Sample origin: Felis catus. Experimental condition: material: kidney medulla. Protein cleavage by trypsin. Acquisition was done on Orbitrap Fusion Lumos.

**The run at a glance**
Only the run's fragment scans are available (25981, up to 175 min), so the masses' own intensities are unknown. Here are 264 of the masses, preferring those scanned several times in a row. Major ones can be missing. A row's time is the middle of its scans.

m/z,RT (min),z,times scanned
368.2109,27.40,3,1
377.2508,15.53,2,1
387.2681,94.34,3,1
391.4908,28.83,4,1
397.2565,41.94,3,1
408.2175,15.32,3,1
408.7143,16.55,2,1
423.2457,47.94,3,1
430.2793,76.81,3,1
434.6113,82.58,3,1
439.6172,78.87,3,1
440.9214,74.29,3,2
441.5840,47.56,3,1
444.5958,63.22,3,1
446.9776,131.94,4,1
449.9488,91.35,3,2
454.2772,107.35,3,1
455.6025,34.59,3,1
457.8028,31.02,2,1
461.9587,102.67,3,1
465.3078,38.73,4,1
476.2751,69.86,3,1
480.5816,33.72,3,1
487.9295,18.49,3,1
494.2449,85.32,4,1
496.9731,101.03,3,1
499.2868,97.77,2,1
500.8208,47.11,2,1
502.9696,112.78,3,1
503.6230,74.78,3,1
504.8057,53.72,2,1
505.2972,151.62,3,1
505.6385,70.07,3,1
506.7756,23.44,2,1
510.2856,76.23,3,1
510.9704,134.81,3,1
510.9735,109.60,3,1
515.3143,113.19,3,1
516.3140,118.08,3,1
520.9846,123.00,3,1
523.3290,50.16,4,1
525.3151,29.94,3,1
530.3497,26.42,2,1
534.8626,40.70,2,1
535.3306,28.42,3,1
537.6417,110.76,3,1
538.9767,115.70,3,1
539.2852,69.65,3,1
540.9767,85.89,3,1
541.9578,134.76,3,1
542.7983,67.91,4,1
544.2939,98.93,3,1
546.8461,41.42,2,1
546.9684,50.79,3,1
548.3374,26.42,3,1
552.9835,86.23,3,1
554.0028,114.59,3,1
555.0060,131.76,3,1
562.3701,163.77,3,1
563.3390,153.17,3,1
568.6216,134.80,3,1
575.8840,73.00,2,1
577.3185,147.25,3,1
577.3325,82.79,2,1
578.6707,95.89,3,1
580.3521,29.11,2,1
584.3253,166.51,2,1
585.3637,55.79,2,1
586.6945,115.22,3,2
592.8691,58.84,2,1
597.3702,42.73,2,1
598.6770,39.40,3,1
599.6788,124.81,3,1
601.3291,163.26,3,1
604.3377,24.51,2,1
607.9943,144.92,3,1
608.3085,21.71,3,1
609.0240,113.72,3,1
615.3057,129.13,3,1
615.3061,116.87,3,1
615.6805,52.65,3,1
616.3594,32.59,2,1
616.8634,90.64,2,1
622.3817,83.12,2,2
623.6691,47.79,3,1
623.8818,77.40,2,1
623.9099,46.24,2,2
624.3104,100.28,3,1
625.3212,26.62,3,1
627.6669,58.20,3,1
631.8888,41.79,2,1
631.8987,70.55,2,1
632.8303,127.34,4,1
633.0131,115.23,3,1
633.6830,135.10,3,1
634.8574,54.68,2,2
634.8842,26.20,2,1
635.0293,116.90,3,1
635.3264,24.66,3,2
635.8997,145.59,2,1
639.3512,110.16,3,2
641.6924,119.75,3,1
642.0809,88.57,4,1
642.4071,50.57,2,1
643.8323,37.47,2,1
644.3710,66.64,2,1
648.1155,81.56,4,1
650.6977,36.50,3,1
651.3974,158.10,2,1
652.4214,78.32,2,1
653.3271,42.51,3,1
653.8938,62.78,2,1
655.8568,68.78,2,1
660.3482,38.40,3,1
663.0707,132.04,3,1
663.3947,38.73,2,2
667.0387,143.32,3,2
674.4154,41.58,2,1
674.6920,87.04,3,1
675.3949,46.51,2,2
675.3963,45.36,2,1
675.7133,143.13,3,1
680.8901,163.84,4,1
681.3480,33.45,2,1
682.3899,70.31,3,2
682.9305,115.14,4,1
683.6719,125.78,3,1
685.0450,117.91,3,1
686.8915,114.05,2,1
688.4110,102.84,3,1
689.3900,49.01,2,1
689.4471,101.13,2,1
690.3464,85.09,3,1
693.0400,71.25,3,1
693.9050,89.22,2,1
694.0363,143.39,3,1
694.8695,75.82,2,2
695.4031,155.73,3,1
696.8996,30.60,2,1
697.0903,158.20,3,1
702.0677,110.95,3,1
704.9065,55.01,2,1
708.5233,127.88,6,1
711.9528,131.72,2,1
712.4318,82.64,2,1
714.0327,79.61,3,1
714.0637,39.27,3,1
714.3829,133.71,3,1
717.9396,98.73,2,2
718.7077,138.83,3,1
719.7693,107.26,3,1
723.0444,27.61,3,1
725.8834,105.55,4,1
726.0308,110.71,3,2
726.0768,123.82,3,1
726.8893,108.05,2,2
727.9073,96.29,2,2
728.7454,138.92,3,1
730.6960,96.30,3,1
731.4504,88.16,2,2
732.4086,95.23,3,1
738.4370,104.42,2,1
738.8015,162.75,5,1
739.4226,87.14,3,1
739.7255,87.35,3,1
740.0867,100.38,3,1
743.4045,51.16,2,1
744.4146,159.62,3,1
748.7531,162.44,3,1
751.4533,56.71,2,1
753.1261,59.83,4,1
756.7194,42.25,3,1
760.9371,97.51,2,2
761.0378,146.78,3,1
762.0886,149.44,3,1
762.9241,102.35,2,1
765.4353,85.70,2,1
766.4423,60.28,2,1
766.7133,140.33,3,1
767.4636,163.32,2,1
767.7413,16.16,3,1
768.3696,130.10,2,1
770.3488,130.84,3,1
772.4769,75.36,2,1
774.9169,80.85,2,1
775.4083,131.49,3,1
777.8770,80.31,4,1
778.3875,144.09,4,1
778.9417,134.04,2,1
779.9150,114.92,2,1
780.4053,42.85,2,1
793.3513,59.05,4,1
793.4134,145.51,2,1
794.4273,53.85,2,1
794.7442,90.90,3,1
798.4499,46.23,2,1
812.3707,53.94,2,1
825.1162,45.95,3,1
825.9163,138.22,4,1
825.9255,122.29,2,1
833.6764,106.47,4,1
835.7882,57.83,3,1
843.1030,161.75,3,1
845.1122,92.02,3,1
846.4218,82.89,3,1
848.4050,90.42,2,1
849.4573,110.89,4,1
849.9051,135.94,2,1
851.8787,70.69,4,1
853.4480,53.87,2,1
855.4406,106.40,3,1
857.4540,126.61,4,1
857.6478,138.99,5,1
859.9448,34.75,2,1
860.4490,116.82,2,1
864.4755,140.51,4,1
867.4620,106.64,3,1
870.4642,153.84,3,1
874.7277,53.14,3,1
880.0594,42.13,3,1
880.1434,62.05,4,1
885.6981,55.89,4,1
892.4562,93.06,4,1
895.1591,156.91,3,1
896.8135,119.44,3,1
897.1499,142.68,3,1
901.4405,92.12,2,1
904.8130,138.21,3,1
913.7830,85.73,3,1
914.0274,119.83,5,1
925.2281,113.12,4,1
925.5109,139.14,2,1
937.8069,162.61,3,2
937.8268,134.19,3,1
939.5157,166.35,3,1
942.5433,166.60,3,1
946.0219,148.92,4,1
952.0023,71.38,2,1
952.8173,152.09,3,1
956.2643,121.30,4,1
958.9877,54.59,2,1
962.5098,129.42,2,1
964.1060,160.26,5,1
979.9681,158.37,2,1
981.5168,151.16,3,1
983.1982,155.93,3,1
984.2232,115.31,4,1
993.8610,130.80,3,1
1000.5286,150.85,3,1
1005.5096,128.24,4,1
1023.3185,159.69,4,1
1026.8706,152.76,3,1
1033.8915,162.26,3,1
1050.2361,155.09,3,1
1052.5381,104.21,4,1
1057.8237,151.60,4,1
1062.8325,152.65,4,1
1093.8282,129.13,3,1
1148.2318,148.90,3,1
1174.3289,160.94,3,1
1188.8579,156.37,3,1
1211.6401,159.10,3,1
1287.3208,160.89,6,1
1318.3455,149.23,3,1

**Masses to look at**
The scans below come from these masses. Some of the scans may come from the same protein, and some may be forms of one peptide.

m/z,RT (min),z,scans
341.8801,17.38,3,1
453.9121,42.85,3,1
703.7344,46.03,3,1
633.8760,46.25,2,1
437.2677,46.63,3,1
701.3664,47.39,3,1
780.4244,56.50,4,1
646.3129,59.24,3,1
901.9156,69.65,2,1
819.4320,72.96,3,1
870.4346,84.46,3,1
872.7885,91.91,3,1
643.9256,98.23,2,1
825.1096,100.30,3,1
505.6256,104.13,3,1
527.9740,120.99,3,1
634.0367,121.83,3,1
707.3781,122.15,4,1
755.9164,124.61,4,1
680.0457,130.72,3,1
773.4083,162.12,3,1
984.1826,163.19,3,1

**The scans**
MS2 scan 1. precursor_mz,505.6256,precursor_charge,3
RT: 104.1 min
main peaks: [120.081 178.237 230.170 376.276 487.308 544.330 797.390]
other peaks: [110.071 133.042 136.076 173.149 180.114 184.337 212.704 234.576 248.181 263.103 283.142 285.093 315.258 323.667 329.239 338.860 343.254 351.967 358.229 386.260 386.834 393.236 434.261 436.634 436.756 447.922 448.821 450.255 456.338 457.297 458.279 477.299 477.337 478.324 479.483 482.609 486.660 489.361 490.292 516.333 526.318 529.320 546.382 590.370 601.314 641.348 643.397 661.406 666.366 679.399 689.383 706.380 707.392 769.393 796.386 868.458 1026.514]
Hits:
  (tmt)-VQSYFDGIK(tmt), 99%
From: Presenilin-associated rhomboid-like protein, mitochondrial (PARL, A0ABI7XTZ3)
What each peak is: y1 = 376.28; intact tag = 230.17; imm. F = 120.08; b3 = 544.33; y3 = 546.38; imm. Y = 136.08; b4 = 707.39; y4 = 661.41; b1 = 329.24; a4 = 679.40; a3 = 516.33; b4-H2O = 689.38; b2 = 457.30; y4-H2O = 643.40; b7 = 1026.51; y2 = 489.36; b3-H2O = 526.32

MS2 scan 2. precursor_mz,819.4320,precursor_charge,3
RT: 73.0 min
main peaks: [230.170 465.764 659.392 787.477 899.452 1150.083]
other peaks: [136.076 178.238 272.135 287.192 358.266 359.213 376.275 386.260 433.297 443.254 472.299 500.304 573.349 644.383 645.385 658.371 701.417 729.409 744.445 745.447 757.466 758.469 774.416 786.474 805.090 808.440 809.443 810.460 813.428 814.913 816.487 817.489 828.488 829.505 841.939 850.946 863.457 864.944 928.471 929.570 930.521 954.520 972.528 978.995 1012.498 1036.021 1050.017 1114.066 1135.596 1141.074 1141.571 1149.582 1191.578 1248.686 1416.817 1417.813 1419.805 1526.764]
Hits:
  (tmt)-GVNTGAVGSYIYDRDPEGK(tmt), 99%
From: Cysteine-rich protein 2 (CRIP2, A0ABI7X408)
What each peak is: y4 = 659.39; intact tag = 230.17; b15^2 = 899.45; y6^2 = 465.76; y2 = 433.30; b6 = 729.41; b5 = 658.37; b1 = 287.19; b9 = 972.53; b2 = 386.26; b13 = 1526.76; imm. Y = 136.08; a2 = 358.27; y5 = 774.42; b10 = 1135.60; y17^2 = 1036.02; b3 = 500.30; b14^2 = 841.94; y1 = 376.28; y15^2 = 928.47; a6 = 701.42; b9-H2O = 954.52; b17^2 = 1012.50; internal DR = 272.14; y8-NH3 = 1191.58; y6 = 930.52; b11 = 1248.69; b7-H2O = 810.46; parent-H2O^3 = 813.43; y16^2 = 979.00; y12^2 = 814.91

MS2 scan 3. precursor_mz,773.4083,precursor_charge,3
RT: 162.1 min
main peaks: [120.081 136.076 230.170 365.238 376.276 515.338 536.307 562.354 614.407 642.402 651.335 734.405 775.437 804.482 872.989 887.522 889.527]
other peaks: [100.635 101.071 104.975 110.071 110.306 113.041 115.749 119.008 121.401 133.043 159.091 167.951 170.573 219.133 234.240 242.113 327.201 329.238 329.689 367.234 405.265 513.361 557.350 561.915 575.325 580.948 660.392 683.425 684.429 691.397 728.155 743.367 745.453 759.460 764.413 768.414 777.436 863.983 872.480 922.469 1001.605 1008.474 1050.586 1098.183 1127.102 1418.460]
Hits:
  (tmt)-VLMSVQYFLEDIDC(cam)K(tmt), 98%
From: protein kinase C (PRKCQ, A0ABI7YZR1)
What each peak is: intact tag = 230.17; b6 = 887.52; imm. F = 120.08; y1 = 376.28; imm. Y = 136.08; y2 = 536.31; y3 = 651.34; b7 = 1050.59; y6 = 1008.47; b5 = 759.46; imm. C(cam) = 133.04; b4 = 660.39; y4 = 764.41; b1 = 329.24; imm. Q = 101.07

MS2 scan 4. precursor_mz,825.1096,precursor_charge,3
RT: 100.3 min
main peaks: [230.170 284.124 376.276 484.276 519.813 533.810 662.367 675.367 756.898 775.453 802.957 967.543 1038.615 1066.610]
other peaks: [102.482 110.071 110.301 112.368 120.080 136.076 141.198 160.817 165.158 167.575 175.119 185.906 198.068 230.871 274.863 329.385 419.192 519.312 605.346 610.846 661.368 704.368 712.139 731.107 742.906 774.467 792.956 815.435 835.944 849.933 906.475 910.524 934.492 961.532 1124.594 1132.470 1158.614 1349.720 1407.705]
Hits:
  (tmt)-K(tmt)YC(cam)GVPGEYWLGNDK(tmt), 99%
From: Fibrinogen beta chain (FGB, A0ABI7Z0Z5)
What each peak is: y4 = 662.37; b5^2 = 533.81; intact tag = 230.17; b5 = 1066.61; b8^2 = 675.37; y5 = 775.45; y1 = 376.28; b9^2 = 756.90; a5 = 1038.62; b4^2 = 484.28; b4 = 967.54; internal PGE = 284.12; b7^2 = 610.85; y10 = 1407.71; b8 = 1349.72; y3 = 605.35; b10^2 = 849.93; y7 = 1124.59; b3 = 910.52; y6 = 961.53; b11^2 = 906.48; imm. Y = 136.08

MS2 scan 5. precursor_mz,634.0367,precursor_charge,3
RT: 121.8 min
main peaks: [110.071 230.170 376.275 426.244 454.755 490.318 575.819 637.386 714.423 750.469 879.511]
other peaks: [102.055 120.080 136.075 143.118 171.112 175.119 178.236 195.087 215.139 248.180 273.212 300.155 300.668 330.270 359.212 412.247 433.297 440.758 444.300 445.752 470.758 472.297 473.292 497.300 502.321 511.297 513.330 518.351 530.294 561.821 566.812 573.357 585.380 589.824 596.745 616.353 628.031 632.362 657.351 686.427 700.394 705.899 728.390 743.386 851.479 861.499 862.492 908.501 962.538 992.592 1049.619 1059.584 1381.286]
Hits:
  (tmt)-EIIEHGIELFNK(tmt), 99%
From: SEC7 domain-containing protein (ARFGEF2, A0ABI7ZTK6)
What each peak is: b6^2 = 454.76; b4 = 714.42; b5^2 = 426.24; b8^2 = 575.82; y3 = 637.39; imm. H = 110.07; y2 = 490.32; intact tag = 230.17; y5 = 879.51; y4 = 750.47; y1 = 376.28; b7^2 = 511.30; b3 = 585.38; b2 = 472.30; y7 = 1049.62; imm. F = 120.08; b9^2 = 632.36; b1 = 359.21; y2-NH3 = 473.29; b6 = 908.50; y5-H2O = 861.50; internal GIE = 300.16; y6 = 992.59; b5 = 851.48; a2 = 444.30; b6-H2O^2 = 445.75; a4 = 686.43; internal GI = 171.11; internal GI-CO = 143.12; y5-NH3 = 862.49; b10^2 = 705.90; parent-H2O^3 = 628.03; b8-H2O^2 = 566.81; imm. E = 102.06; internal HG = 195.09

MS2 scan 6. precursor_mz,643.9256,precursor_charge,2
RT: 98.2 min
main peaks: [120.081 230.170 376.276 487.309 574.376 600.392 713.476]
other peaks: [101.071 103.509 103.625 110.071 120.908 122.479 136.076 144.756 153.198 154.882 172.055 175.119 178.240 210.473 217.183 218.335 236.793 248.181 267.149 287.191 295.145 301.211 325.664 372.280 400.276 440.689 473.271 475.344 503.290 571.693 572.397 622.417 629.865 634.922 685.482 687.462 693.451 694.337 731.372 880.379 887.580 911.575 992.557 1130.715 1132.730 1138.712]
Hits:
  (tmt)-GLSIIPTK(tmt), 99%
From: Xanthine dehydrogenase/oxidase (XDH, Q9MYW6)
What each peak is: y3 = 574.38; intact tag = 230.17; b5 = 713.48; b4 = 600.39; y1 = 376.28; b3 = 487.31; b2 = 400.28; y4 = 687.46; a4 = 572.40; b1 = 287.19; a5 = 685.48; a2 = 372.28; y6 = 887.58; parent-H2O^2 = 634.92; b7 = 911.58

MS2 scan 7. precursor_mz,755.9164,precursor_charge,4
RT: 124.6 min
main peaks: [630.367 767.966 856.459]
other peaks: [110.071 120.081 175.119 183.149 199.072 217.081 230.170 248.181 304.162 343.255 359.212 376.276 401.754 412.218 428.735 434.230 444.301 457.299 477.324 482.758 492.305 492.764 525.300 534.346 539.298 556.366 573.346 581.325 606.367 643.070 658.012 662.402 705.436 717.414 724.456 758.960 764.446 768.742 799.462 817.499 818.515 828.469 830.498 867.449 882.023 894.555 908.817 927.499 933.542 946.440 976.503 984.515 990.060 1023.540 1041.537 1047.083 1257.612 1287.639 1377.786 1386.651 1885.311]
Hits:
  (tmt)-LTEGPEAGGSEEVPFK(tmt)DIVETK(tmt) isolated at M+1, 99%
From: non-specific serine/threonine protein kinase (SLK, A0ABI7VZE5)
What each peak is: y9^2 = 767.97; b6 = 856.46; b4 = 630.37; y1 = 376.28; intact tag = 230.17; y2 = 477.32; b7 = 927.50; y4 = 705.44; internal PFK(tmt)D = 717.41; imm. F = 120.08; y3 = 606.37; b8 = 984.52; y11^2 = 882.02; b3 = 573.35; b1 = 343.26; b12 = 1386.65; b9 = 1041.54; y10^2 = 817.50; y15^2 = 1047.08; internal PFK(tmt)DI = 830.50; y13^2 = 990.06; b11 = 1257.61; y5 = 818.52; b2 = 444.30; internal SE = 217.08; y6 = 933.54; a6 = 828.47; y9-H2O^2 = 758.96; internal SE-H2O = 199.07; b9-H2O = 1023.54

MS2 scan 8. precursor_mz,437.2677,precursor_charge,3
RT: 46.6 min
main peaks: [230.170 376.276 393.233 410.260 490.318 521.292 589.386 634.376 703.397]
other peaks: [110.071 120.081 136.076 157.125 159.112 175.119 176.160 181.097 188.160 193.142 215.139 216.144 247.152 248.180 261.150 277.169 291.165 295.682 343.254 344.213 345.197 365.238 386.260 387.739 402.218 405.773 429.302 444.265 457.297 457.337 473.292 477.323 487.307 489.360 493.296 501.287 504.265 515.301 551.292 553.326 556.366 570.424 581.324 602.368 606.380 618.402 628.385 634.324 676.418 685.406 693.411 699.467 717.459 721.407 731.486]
Hits:
  (tmt)-YQLSVNK(tmt), 99%
From: Fibrinogen beta chain (FGB, A0ABI7Z0Z5)
What each peak is: b2 = 521.29; y2 = 490.32; intact tag = 230.17; y1 = 376.28; b4-H2O = 703.40; b1 = 393.23; b3 = 634.38; y3 = 589.39; b4 = 721.41; y2-NH3 = 473.29; a2 = 493.30; a3 = 606.38; y4 = 676.42; a1 = 365.24; a4 = 693.41; b2-NH3 = 504.27; imm. Y = 136.08

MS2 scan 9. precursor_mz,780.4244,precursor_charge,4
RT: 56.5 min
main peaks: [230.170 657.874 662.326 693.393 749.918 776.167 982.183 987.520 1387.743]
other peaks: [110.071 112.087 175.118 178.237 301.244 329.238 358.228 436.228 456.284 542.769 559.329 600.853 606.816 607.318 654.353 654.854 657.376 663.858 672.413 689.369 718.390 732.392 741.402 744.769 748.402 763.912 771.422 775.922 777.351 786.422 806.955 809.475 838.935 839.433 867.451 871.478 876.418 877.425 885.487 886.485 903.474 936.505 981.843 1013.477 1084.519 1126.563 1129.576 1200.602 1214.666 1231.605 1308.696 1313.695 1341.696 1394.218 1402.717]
Hits:
  (tmt)-QIK(tmt)ENENAINEYSSELEK(tmt)HR, 99%
From: Fibrinogen beta chain (FGB, A0ABI7Z0Z5)
What each peak is: b13-H2O^2 = 987.52; parent-NH3^4 = 776.17; b19^3 = 982.18; b8^2 = 693.39; intact tag = 230.17; b7^2 = 657.87; b11^2 = 871.48; parent-H2O^4 = 775.92; imm. R-NH3 = 112.09; b10^2 = 806.96; y1 = 175.12; b6^2 = 600.85; imm. H = 110.07; y8 = 1214.67; y5^2 = 456.28; y9^2 = 689.37; b18^3 = 936.51; b1 = 358.23; y12^2 = 867.45

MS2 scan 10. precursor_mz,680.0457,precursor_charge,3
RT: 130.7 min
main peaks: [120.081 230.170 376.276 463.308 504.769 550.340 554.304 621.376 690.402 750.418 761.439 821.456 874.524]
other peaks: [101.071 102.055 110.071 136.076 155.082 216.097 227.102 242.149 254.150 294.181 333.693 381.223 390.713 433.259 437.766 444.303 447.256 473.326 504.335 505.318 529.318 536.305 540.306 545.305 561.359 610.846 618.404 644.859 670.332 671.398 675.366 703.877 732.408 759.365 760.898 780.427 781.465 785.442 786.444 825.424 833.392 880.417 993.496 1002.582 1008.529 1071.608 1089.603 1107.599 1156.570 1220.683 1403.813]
Hits:
  (tmt)-AFLEALQSQAEASSK(tmt), 99%
From: Histidine kinase/HSP90-like ATPase domain-containing protein (TRAP1, A0ABI7WSF0)
What each peak is: b5 = 761.44; b4 = 690.40; y1 = 376.28; y4 = 621.38; b6 = 874.52; y3 = 550.34; imm. F = 120.08; y6 = 821.46; intact tag = 230.17; y2 = 463.31; y5 = 750.42; b7 = 1002.58; b3 = 561.36; internal QS = 216.10; imm. Q = 101.07; imm. E = 102.06; b8-H2O = 1071.61; internal LQ = 242.15; y5-H2O = 732.41

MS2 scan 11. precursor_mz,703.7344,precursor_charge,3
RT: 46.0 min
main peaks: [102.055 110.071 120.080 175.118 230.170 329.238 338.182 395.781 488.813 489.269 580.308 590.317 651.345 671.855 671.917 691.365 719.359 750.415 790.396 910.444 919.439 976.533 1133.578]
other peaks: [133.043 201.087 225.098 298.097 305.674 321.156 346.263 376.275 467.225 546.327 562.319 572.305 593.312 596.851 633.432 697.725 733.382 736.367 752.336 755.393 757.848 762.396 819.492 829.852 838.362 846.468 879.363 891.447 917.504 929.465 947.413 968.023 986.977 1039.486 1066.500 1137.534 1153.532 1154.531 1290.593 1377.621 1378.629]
Hits:
  (tmt)-QGFGNIATN(deam)ADGK(tmt)K(tmt), 99%
From: Fibrinogen beta chain (FGB, A0ABI7Z0Z5)
What each peak is: y3^2 = 395.78; y5^2 = 488.81; imm. F = 120.08; intact tag = 230.17; b9 = 1133.58; y6^2 = 546.33; b5 = 733.38; y1 = 376.28; b6 = 846.47; b3 = 562.32; b7 = 917.50; y7^2 = 596.85; parent-H2O^3 = 697.73

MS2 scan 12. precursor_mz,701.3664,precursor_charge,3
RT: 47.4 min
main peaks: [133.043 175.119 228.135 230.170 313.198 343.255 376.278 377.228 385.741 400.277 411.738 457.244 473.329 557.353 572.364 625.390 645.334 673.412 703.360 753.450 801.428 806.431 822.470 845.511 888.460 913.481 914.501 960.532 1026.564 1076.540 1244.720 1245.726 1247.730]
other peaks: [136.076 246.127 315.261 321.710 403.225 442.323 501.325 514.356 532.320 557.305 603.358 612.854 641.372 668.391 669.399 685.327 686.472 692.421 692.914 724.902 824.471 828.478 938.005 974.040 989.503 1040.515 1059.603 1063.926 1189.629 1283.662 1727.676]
Hits:
  (tmt)-IGPQQC(cam)ISTSVGPSASQR, 99%
From: RAB2B, member RAS oncogene family (RAB2B, A0ABI7XNP4)
What each peak is: intact tag = 230.17; b4 = 625.39; b5 = 753.45; y9 = 888.46; b6 = 913.48; y11 = 1076.54; y6 = 645.33; b1 = 343.26; b2 = 400.28; y8 = 801.43; y1 = 175.12; b7 = 1026.56; imm. C(cam) = 133.04; y10 = 989.50; b10-H2O = 1283.66; a1 = 315.26; y12 = 1189.63; y7-NH3 = 685.33

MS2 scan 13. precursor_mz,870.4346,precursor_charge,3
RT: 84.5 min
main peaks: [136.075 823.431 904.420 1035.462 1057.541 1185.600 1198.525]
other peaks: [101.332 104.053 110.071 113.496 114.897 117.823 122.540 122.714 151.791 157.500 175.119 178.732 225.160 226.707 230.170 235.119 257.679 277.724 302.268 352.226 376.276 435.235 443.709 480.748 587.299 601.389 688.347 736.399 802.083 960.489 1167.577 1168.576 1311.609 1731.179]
Hits:
  (tmt)-NGGETSEMYLIQPHSSITPYR, 99%
From: Fibrinogen beta chain (FGB, A0ABI7Z0Z5)
What each peak is: y9 = 1057.54; b7 = 904.42; b8 = 1035.46; b9 = 1198.53; imm. Y = 136.08; y7 = 823.43; y10 = 1185.60; b5 = 688.35; y10-NH3 = 1168.58; intact tag = 230.17; y8^2 = 480.75; y8 = 960.49; y3 = 435.24; b10 = 1311.61; b4 = 587.30; y1 = 175.12; imm. M = 104.05; y6 = 736.40; imm. H = 110.07; internal PH = 235.12

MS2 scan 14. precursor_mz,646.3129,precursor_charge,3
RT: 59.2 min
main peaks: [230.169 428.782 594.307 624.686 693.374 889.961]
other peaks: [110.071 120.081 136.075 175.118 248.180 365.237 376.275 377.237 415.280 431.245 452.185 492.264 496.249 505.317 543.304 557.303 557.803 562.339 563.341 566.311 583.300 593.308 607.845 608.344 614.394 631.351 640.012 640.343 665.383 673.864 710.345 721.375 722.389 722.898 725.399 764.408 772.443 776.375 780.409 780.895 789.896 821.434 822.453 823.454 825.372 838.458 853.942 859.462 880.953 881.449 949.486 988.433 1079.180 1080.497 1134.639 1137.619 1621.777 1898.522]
Hits:
  (tmt)-NSYVAGQYDDVASYR, 99%
From: Glucose-6-phosphate 1-dehydrogenase (G6PD, A0ABI7VT50)
What each peak is: intact tag = 230.17; b4 = 693.37; b3 = 594.31; y7 = 825.37; y4 = 496.25; imm. Y = 136.08; y8 = 988.43; y1 = 175.12; b2 = 431.25; y6 = 710.35; b5 = 764.41; b6 = 821.43; a4 = 665.38; b7 = 949.49; a3 = 566.31

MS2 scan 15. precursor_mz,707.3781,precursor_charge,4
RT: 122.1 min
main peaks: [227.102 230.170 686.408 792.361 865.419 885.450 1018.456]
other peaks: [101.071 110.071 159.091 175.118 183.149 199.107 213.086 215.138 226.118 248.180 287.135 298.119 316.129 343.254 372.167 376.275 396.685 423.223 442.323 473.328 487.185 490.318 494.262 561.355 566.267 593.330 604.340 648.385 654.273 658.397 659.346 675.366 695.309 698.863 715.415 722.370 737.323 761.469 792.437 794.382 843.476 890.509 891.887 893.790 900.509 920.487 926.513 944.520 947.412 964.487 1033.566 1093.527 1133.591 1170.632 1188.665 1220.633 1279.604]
Hits:
  (tmt)-LVSEGQTLPEMEIHLQTDAEK(tmt), 99%
From: Histidine kinase/HSP90-like ATPase domain-containing protein (TRAP1, A0ABI7WSF0)
What each peak is: y13^2 = 885.45; intact tag = 230.17; y1 = 376.28; y7 = 1033.57; b7-H2O = 926.51; b4 = 658.40; b6 = 843.48; b2 = 442.32; b5 = 715.42; internal PEME = 487.19; imm. H = 110.07; b7 = 944.52; y8 = 1170.63; internal PEMEIH = 737.32; y6 = 920.49; internal GQT = 287.14; b1 = 343.25; imm. Q = 101.07

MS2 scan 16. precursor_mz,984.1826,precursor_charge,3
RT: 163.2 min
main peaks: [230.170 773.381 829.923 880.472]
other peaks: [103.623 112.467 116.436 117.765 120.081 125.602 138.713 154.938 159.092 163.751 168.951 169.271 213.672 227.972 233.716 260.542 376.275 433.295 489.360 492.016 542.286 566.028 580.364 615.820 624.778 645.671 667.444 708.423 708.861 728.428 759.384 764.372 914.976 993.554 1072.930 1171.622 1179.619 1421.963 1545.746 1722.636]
Hits:
  (tmt)-RDLNPEEFWEIIGELGDGAFGK(tmt), 99%
From: non-specific serine/threonine protein kinase (SLK, A0ABI7VZE5)
What each peak is: b10^2 = 773.38; b11^2 = 829.92; y7 = 880.47; intact tag = 230.17; y5 = 708.42; y10 = 1179.62; imm. F = 120.08; b7^2 = 542.29; y3 = 580.36; b10 = 1545.75; b8^2 = 615.82; y2 = 433.30; y1 = 376.28; y8 = 993.55; b4 = 728.43; b9^2 = 708.86; b13^2 = 914.98; imm. W = 159.09; b10-H2O^2 = 764.37

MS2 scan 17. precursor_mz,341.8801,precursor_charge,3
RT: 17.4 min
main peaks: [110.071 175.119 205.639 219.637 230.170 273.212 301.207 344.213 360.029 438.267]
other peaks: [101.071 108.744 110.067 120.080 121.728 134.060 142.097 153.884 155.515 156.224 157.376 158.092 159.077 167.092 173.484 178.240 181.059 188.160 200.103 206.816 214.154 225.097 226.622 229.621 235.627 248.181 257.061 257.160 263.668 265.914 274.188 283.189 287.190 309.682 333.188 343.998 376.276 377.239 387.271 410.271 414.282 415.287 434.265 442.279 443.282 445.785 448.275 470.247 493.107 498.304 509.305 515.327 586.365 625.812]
Hits:
  (tmt)-AHAQLVR, 99%
From: Guanine nucleotide-binding protein subunit alpha (GNAQ, A0ABI7XRG4)
What each peak is: imm. H = 110.07; intact tag = 230.17; b1 = 301.21; y1 = 175.12; b2 = 438.27; b2^2 = 219.64; a1 = 273.21; y4-NH3 = 498.30; y3 = 387.27; y5 = 586.37; a2 = 410.27; y2 = 274.19; b3 = 509.31; y4 = 515.33; y1-NH3 = 158.09; y2-NH3 = 257.16; imm. Q = 101.07

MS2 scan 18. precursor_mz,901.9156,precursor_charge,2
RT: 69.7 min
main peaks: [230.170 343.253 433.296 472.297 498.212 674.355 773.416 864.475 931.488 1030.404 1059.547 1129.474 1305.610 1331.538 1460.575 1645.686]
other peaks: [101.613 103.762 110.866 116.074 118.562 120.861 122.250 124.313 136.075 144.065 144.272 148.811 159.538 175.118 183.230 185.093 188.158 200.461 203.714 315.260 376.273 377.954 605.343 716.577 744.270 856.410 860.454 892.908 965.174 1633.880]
Hits:
  (tmt)-LESDVSAQMDYC(cam)R, 99%
From: Fibrinogen beta chain (FGB, A0ABI7Z0Z5)
What each peak is: b4 = 674.36; intact tag = 230.17; y3 = 498.21; y9 = 1129.47; b2 = 472.30; b10 = 1305.61; y11 = 1331.54; y8 = 1030.40; b7 = 931.49; b5 = 773.42; b8 = 1059.55; b1 = 343.25; y12 = 1460.58; b6 = 860.45; parent-H2O^2 = 892.91; y1 = 175.12; y5 = 744.27; imm. Y = 136.08; a1 = 315.26

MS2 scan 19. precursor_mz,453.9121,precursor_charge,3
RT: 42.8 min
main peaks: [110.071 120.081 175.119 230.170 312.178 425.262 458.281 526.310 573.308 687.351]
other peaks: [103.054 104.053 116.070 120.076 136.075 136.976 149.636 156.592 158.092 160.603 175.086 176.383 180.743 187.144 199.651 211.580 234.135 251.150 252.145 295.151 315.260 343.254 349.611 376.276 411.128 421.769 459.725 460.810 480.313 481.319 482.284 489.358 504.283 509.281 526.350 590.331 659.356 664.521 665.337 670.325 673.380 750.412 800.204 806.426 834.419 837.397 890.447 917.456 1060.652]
Hits:
  (tmt)-LDDNFTIHR, 99%
From: von Willebrand factor A domain containing 5A (VWA5A, A0ABI7Z450)
What each peak is: b3 = 573.31; imm. F = 120.08; b4 = 687.35; y4 = 526.31; y1 = 175.12; y3 = 425.26; intact tag = 230.17; y2 = 312.18; b2 = 458.28; imm. H = 110.07; b1 = 343.25; a4 = 659.36; y2-NH3 = 295.15; y5 = 673.38; b6-H2O = 917.46; b5 = 834.42; a5 = 806.43; a1 = 315.26; b4-NH3 = 670.33; y2^2 = 156.59; y1-NH3 = 158.09; internal IH = 251.15; y4-NH3 = 509.28

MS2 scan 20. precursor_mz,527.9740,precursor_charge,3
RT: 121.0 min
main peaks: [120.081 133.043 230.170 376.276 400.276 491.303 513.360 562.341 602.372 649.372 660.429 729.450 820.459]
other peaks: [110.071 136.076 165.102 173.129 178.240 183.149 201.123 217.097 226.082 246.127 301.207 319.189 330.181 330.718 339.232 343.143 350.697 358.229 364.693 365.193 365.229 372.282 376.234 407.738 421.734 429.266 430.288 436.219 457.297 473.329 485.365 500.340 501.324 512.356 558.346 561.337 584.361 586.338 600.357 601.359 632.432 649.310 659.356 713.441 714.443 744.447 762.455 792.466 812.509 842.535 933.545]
Hits:
  (tmt)-AVIFC(cam)LSADK(tmt), 99%
From: ADF-H domain-containing protein (DSTN, A0ABI7VVZ3)
What each peak is: b3 = 513.36; b4 = 660.43; y4 = 649.37; y1 = 376.28; y2 = 491.30; b2 = 400.28; y3 = 562.34; b5 = 820.46; imm. F = 120.08; imm. C(cam) = 133.04; intact tag = 230.17; y5 = 762.46; a5 = 792.47; b1 = 301.21; a4 = 632.43; a3 = 485.37; internal LS = 201.12; a2 = 372.28; b6 = 933.55; y5-H2O = 744.45; internal LS-CO = 173.13

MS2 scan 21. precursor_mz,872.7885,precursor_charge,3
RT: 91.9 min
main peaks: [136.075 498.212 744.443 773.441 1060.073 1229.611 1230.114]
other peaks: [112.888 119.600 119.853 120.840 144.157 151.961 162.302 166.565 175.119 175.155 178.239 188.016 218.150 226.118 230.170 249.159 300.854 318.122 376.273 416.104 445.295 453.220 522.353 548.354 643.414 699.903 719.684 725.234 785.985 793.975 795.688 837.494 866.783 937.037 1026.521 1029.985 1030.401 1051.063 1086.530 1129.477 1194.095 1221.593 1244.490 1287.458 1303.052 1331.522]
Against scan 18, the neutral mass is about 813.53 Da heavier. Shared peaks include that scan's y1, y3, y8, y9 and y11.
Hits:
  SK(tmt)IQK(tmt)LESDVSAQMDYC(cam)R, 99%
From: Fibrinogen beta chain (FGB, A0ABI7Z0Z5)
What each peak is: b9^2 = 744.44; y3 = 498.21; imm. Y = 136.08; b15^2 = 1060.07; intact tag = 230.17; b7^2 = 643.41; y9 = 1129.48; b13^2 = 937.04; b10^2 = 793.98; y11 = 1331.52; b15-H2O^2 = 1051.06; y2-NH3 = 318.12; y8 = 1030.40; y16^2 = 1086.53; parent-H2O^3 = 866.78; b11^2 = 837.49; y15^2 = 1029.99; b5^2 = 522.35; b2 = 445.30; y10 = 1244.49; y1 = 175.12

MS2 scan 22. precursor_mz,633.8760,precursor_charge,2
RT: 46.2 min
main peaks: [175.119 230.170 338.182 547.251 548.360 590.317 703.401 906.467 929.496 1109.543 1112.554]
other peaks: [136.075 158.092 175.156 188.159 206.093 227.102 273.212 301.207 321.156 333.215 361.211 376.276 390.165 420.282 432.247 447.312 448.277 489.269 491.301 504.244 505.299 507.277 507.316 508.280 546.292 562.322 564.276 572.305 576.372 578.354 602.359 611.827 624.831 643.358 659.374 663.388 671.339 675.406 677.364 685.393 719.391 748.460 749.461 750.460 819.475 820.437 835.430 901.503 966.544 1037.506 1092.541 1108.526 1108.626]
Hits:
  (tmt)-AFGVDTAK(tmt), 90%
From: HscB mitochondrial iron-sulfur cluster cochaperone (HSCB, A0ABI8AIE6)
What each peak is: intact tag = 230.17; y3 = 548.36; b5 = 719.39; y1 = 376.28; b1 = 301.21; y7 = 966.54; b2 = 448.28; y4 = 663.39; a1 = 273.21; y6 = 819.48; y2 = 447.31; b6 = 820.44; b3 = 505.30; a2 = 420.28

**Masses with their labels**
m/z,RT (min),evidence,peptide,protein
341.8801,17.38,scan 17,(tmt)-AHAQLVR,GNAQ
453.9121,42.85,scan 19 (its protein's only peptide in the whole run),(tmt)-LDDNFTIHR,VWA5A (rests on one peptide)
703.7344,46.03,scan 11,(tmt)-QGFGNIATN(deam)ADGK(tmt)K(tmt),FGB
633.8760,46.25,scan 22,(tmt)-AFGVDTAK(tmt),HSCB
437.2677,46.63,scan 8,(tmt)-YQLSVNK(tmt),FGB
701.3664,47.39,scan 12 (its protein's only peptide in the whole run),(tmt)-IGPQQC(cam)ISTSVGPSASQR,RAB2B (rests on one peptide)
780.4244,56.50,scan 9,(tmt)-QIK(tmt)ENENAINEYSSELEK(tmt)HR,FGB
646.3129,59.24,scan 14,(tmt)-NSYVAGQYDDVASYR,G6PD
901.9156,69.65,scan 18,(tmt)-LESDVSAQMDYC(cam)R,FGB
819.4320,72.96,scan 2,(tmt)-GVNTGAVGSYIYDRDPEGK(tmt),CRIP2
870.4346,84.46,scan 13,(tmt)-NGGETSEMYLIQPHSSITPYR,FGB
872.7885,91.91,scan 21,SK(tmt)IQK(tmt)LESDVSAQMDYC(cam)R,FGB
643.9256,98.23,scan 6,(tmt)-GLSIIPTK(tmt),XDH
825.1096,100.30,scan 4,(tmt)-K(tmt)YC(cam)GVPGEYWLGNDK(tmt),FGB
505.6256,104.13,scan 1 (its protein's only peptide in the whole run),(tmt)-VQSYFDGIK(tmt),PARL (rests on one peptide)
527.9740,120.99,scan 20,(tmt)-AVIFC(cam)LSADK(tmt),DSTN
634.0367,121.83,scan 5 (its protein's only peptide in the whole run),(tmt)-EIIEHGIELFNK(tmt),ARFGEF2 (rests on one peptide)
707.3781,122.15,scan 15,(tmt)-LVSEGQTLPEMEIHLQTDAEK(tmt),TRAP1
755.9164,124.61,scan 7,(tmt)-LTEGPEAGGSEEVPFK(tmt)DIVETK(tmt) isolated at M+1,SLK
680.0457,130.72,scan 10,(tmt)-AFLEALQSQAEASSK(tmt),TRAP1
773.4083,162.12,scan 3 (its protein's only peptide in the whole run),(tmt)-VLMSVQYFLEDIDC(cam)K(tmt),PRKCQ (rests on one peptide)
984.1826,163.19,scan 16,(tmt)-RDLNPEEFWEIIGELGDGAFGK(tmt),SLK

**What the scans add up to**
- Scans 4, 8, 9, 11, 13, 18 and 21: 7 peptides of Fibrinogen beta chain (FGB, A0ABI7Z0Z5). These scans cover residues 201-220, 247-264, 287-307, 341-368 and 408-414 of its 531 residues.
- Scans 7 and 16: 2 peptides of non-specific serine/threonine protein kinase (SLK, A0ABI7VZE5). These scans cover residues 26-47 and 588-609 of its 1241 residues.
- Scans 10 and 15: 2 peptides of Histidine kinase/HSP90-like ATPase domain-containing protein (TRAP1, A0ABI7WSF0). These scans cover residues 145-165 and 196-210 of its 718 residues.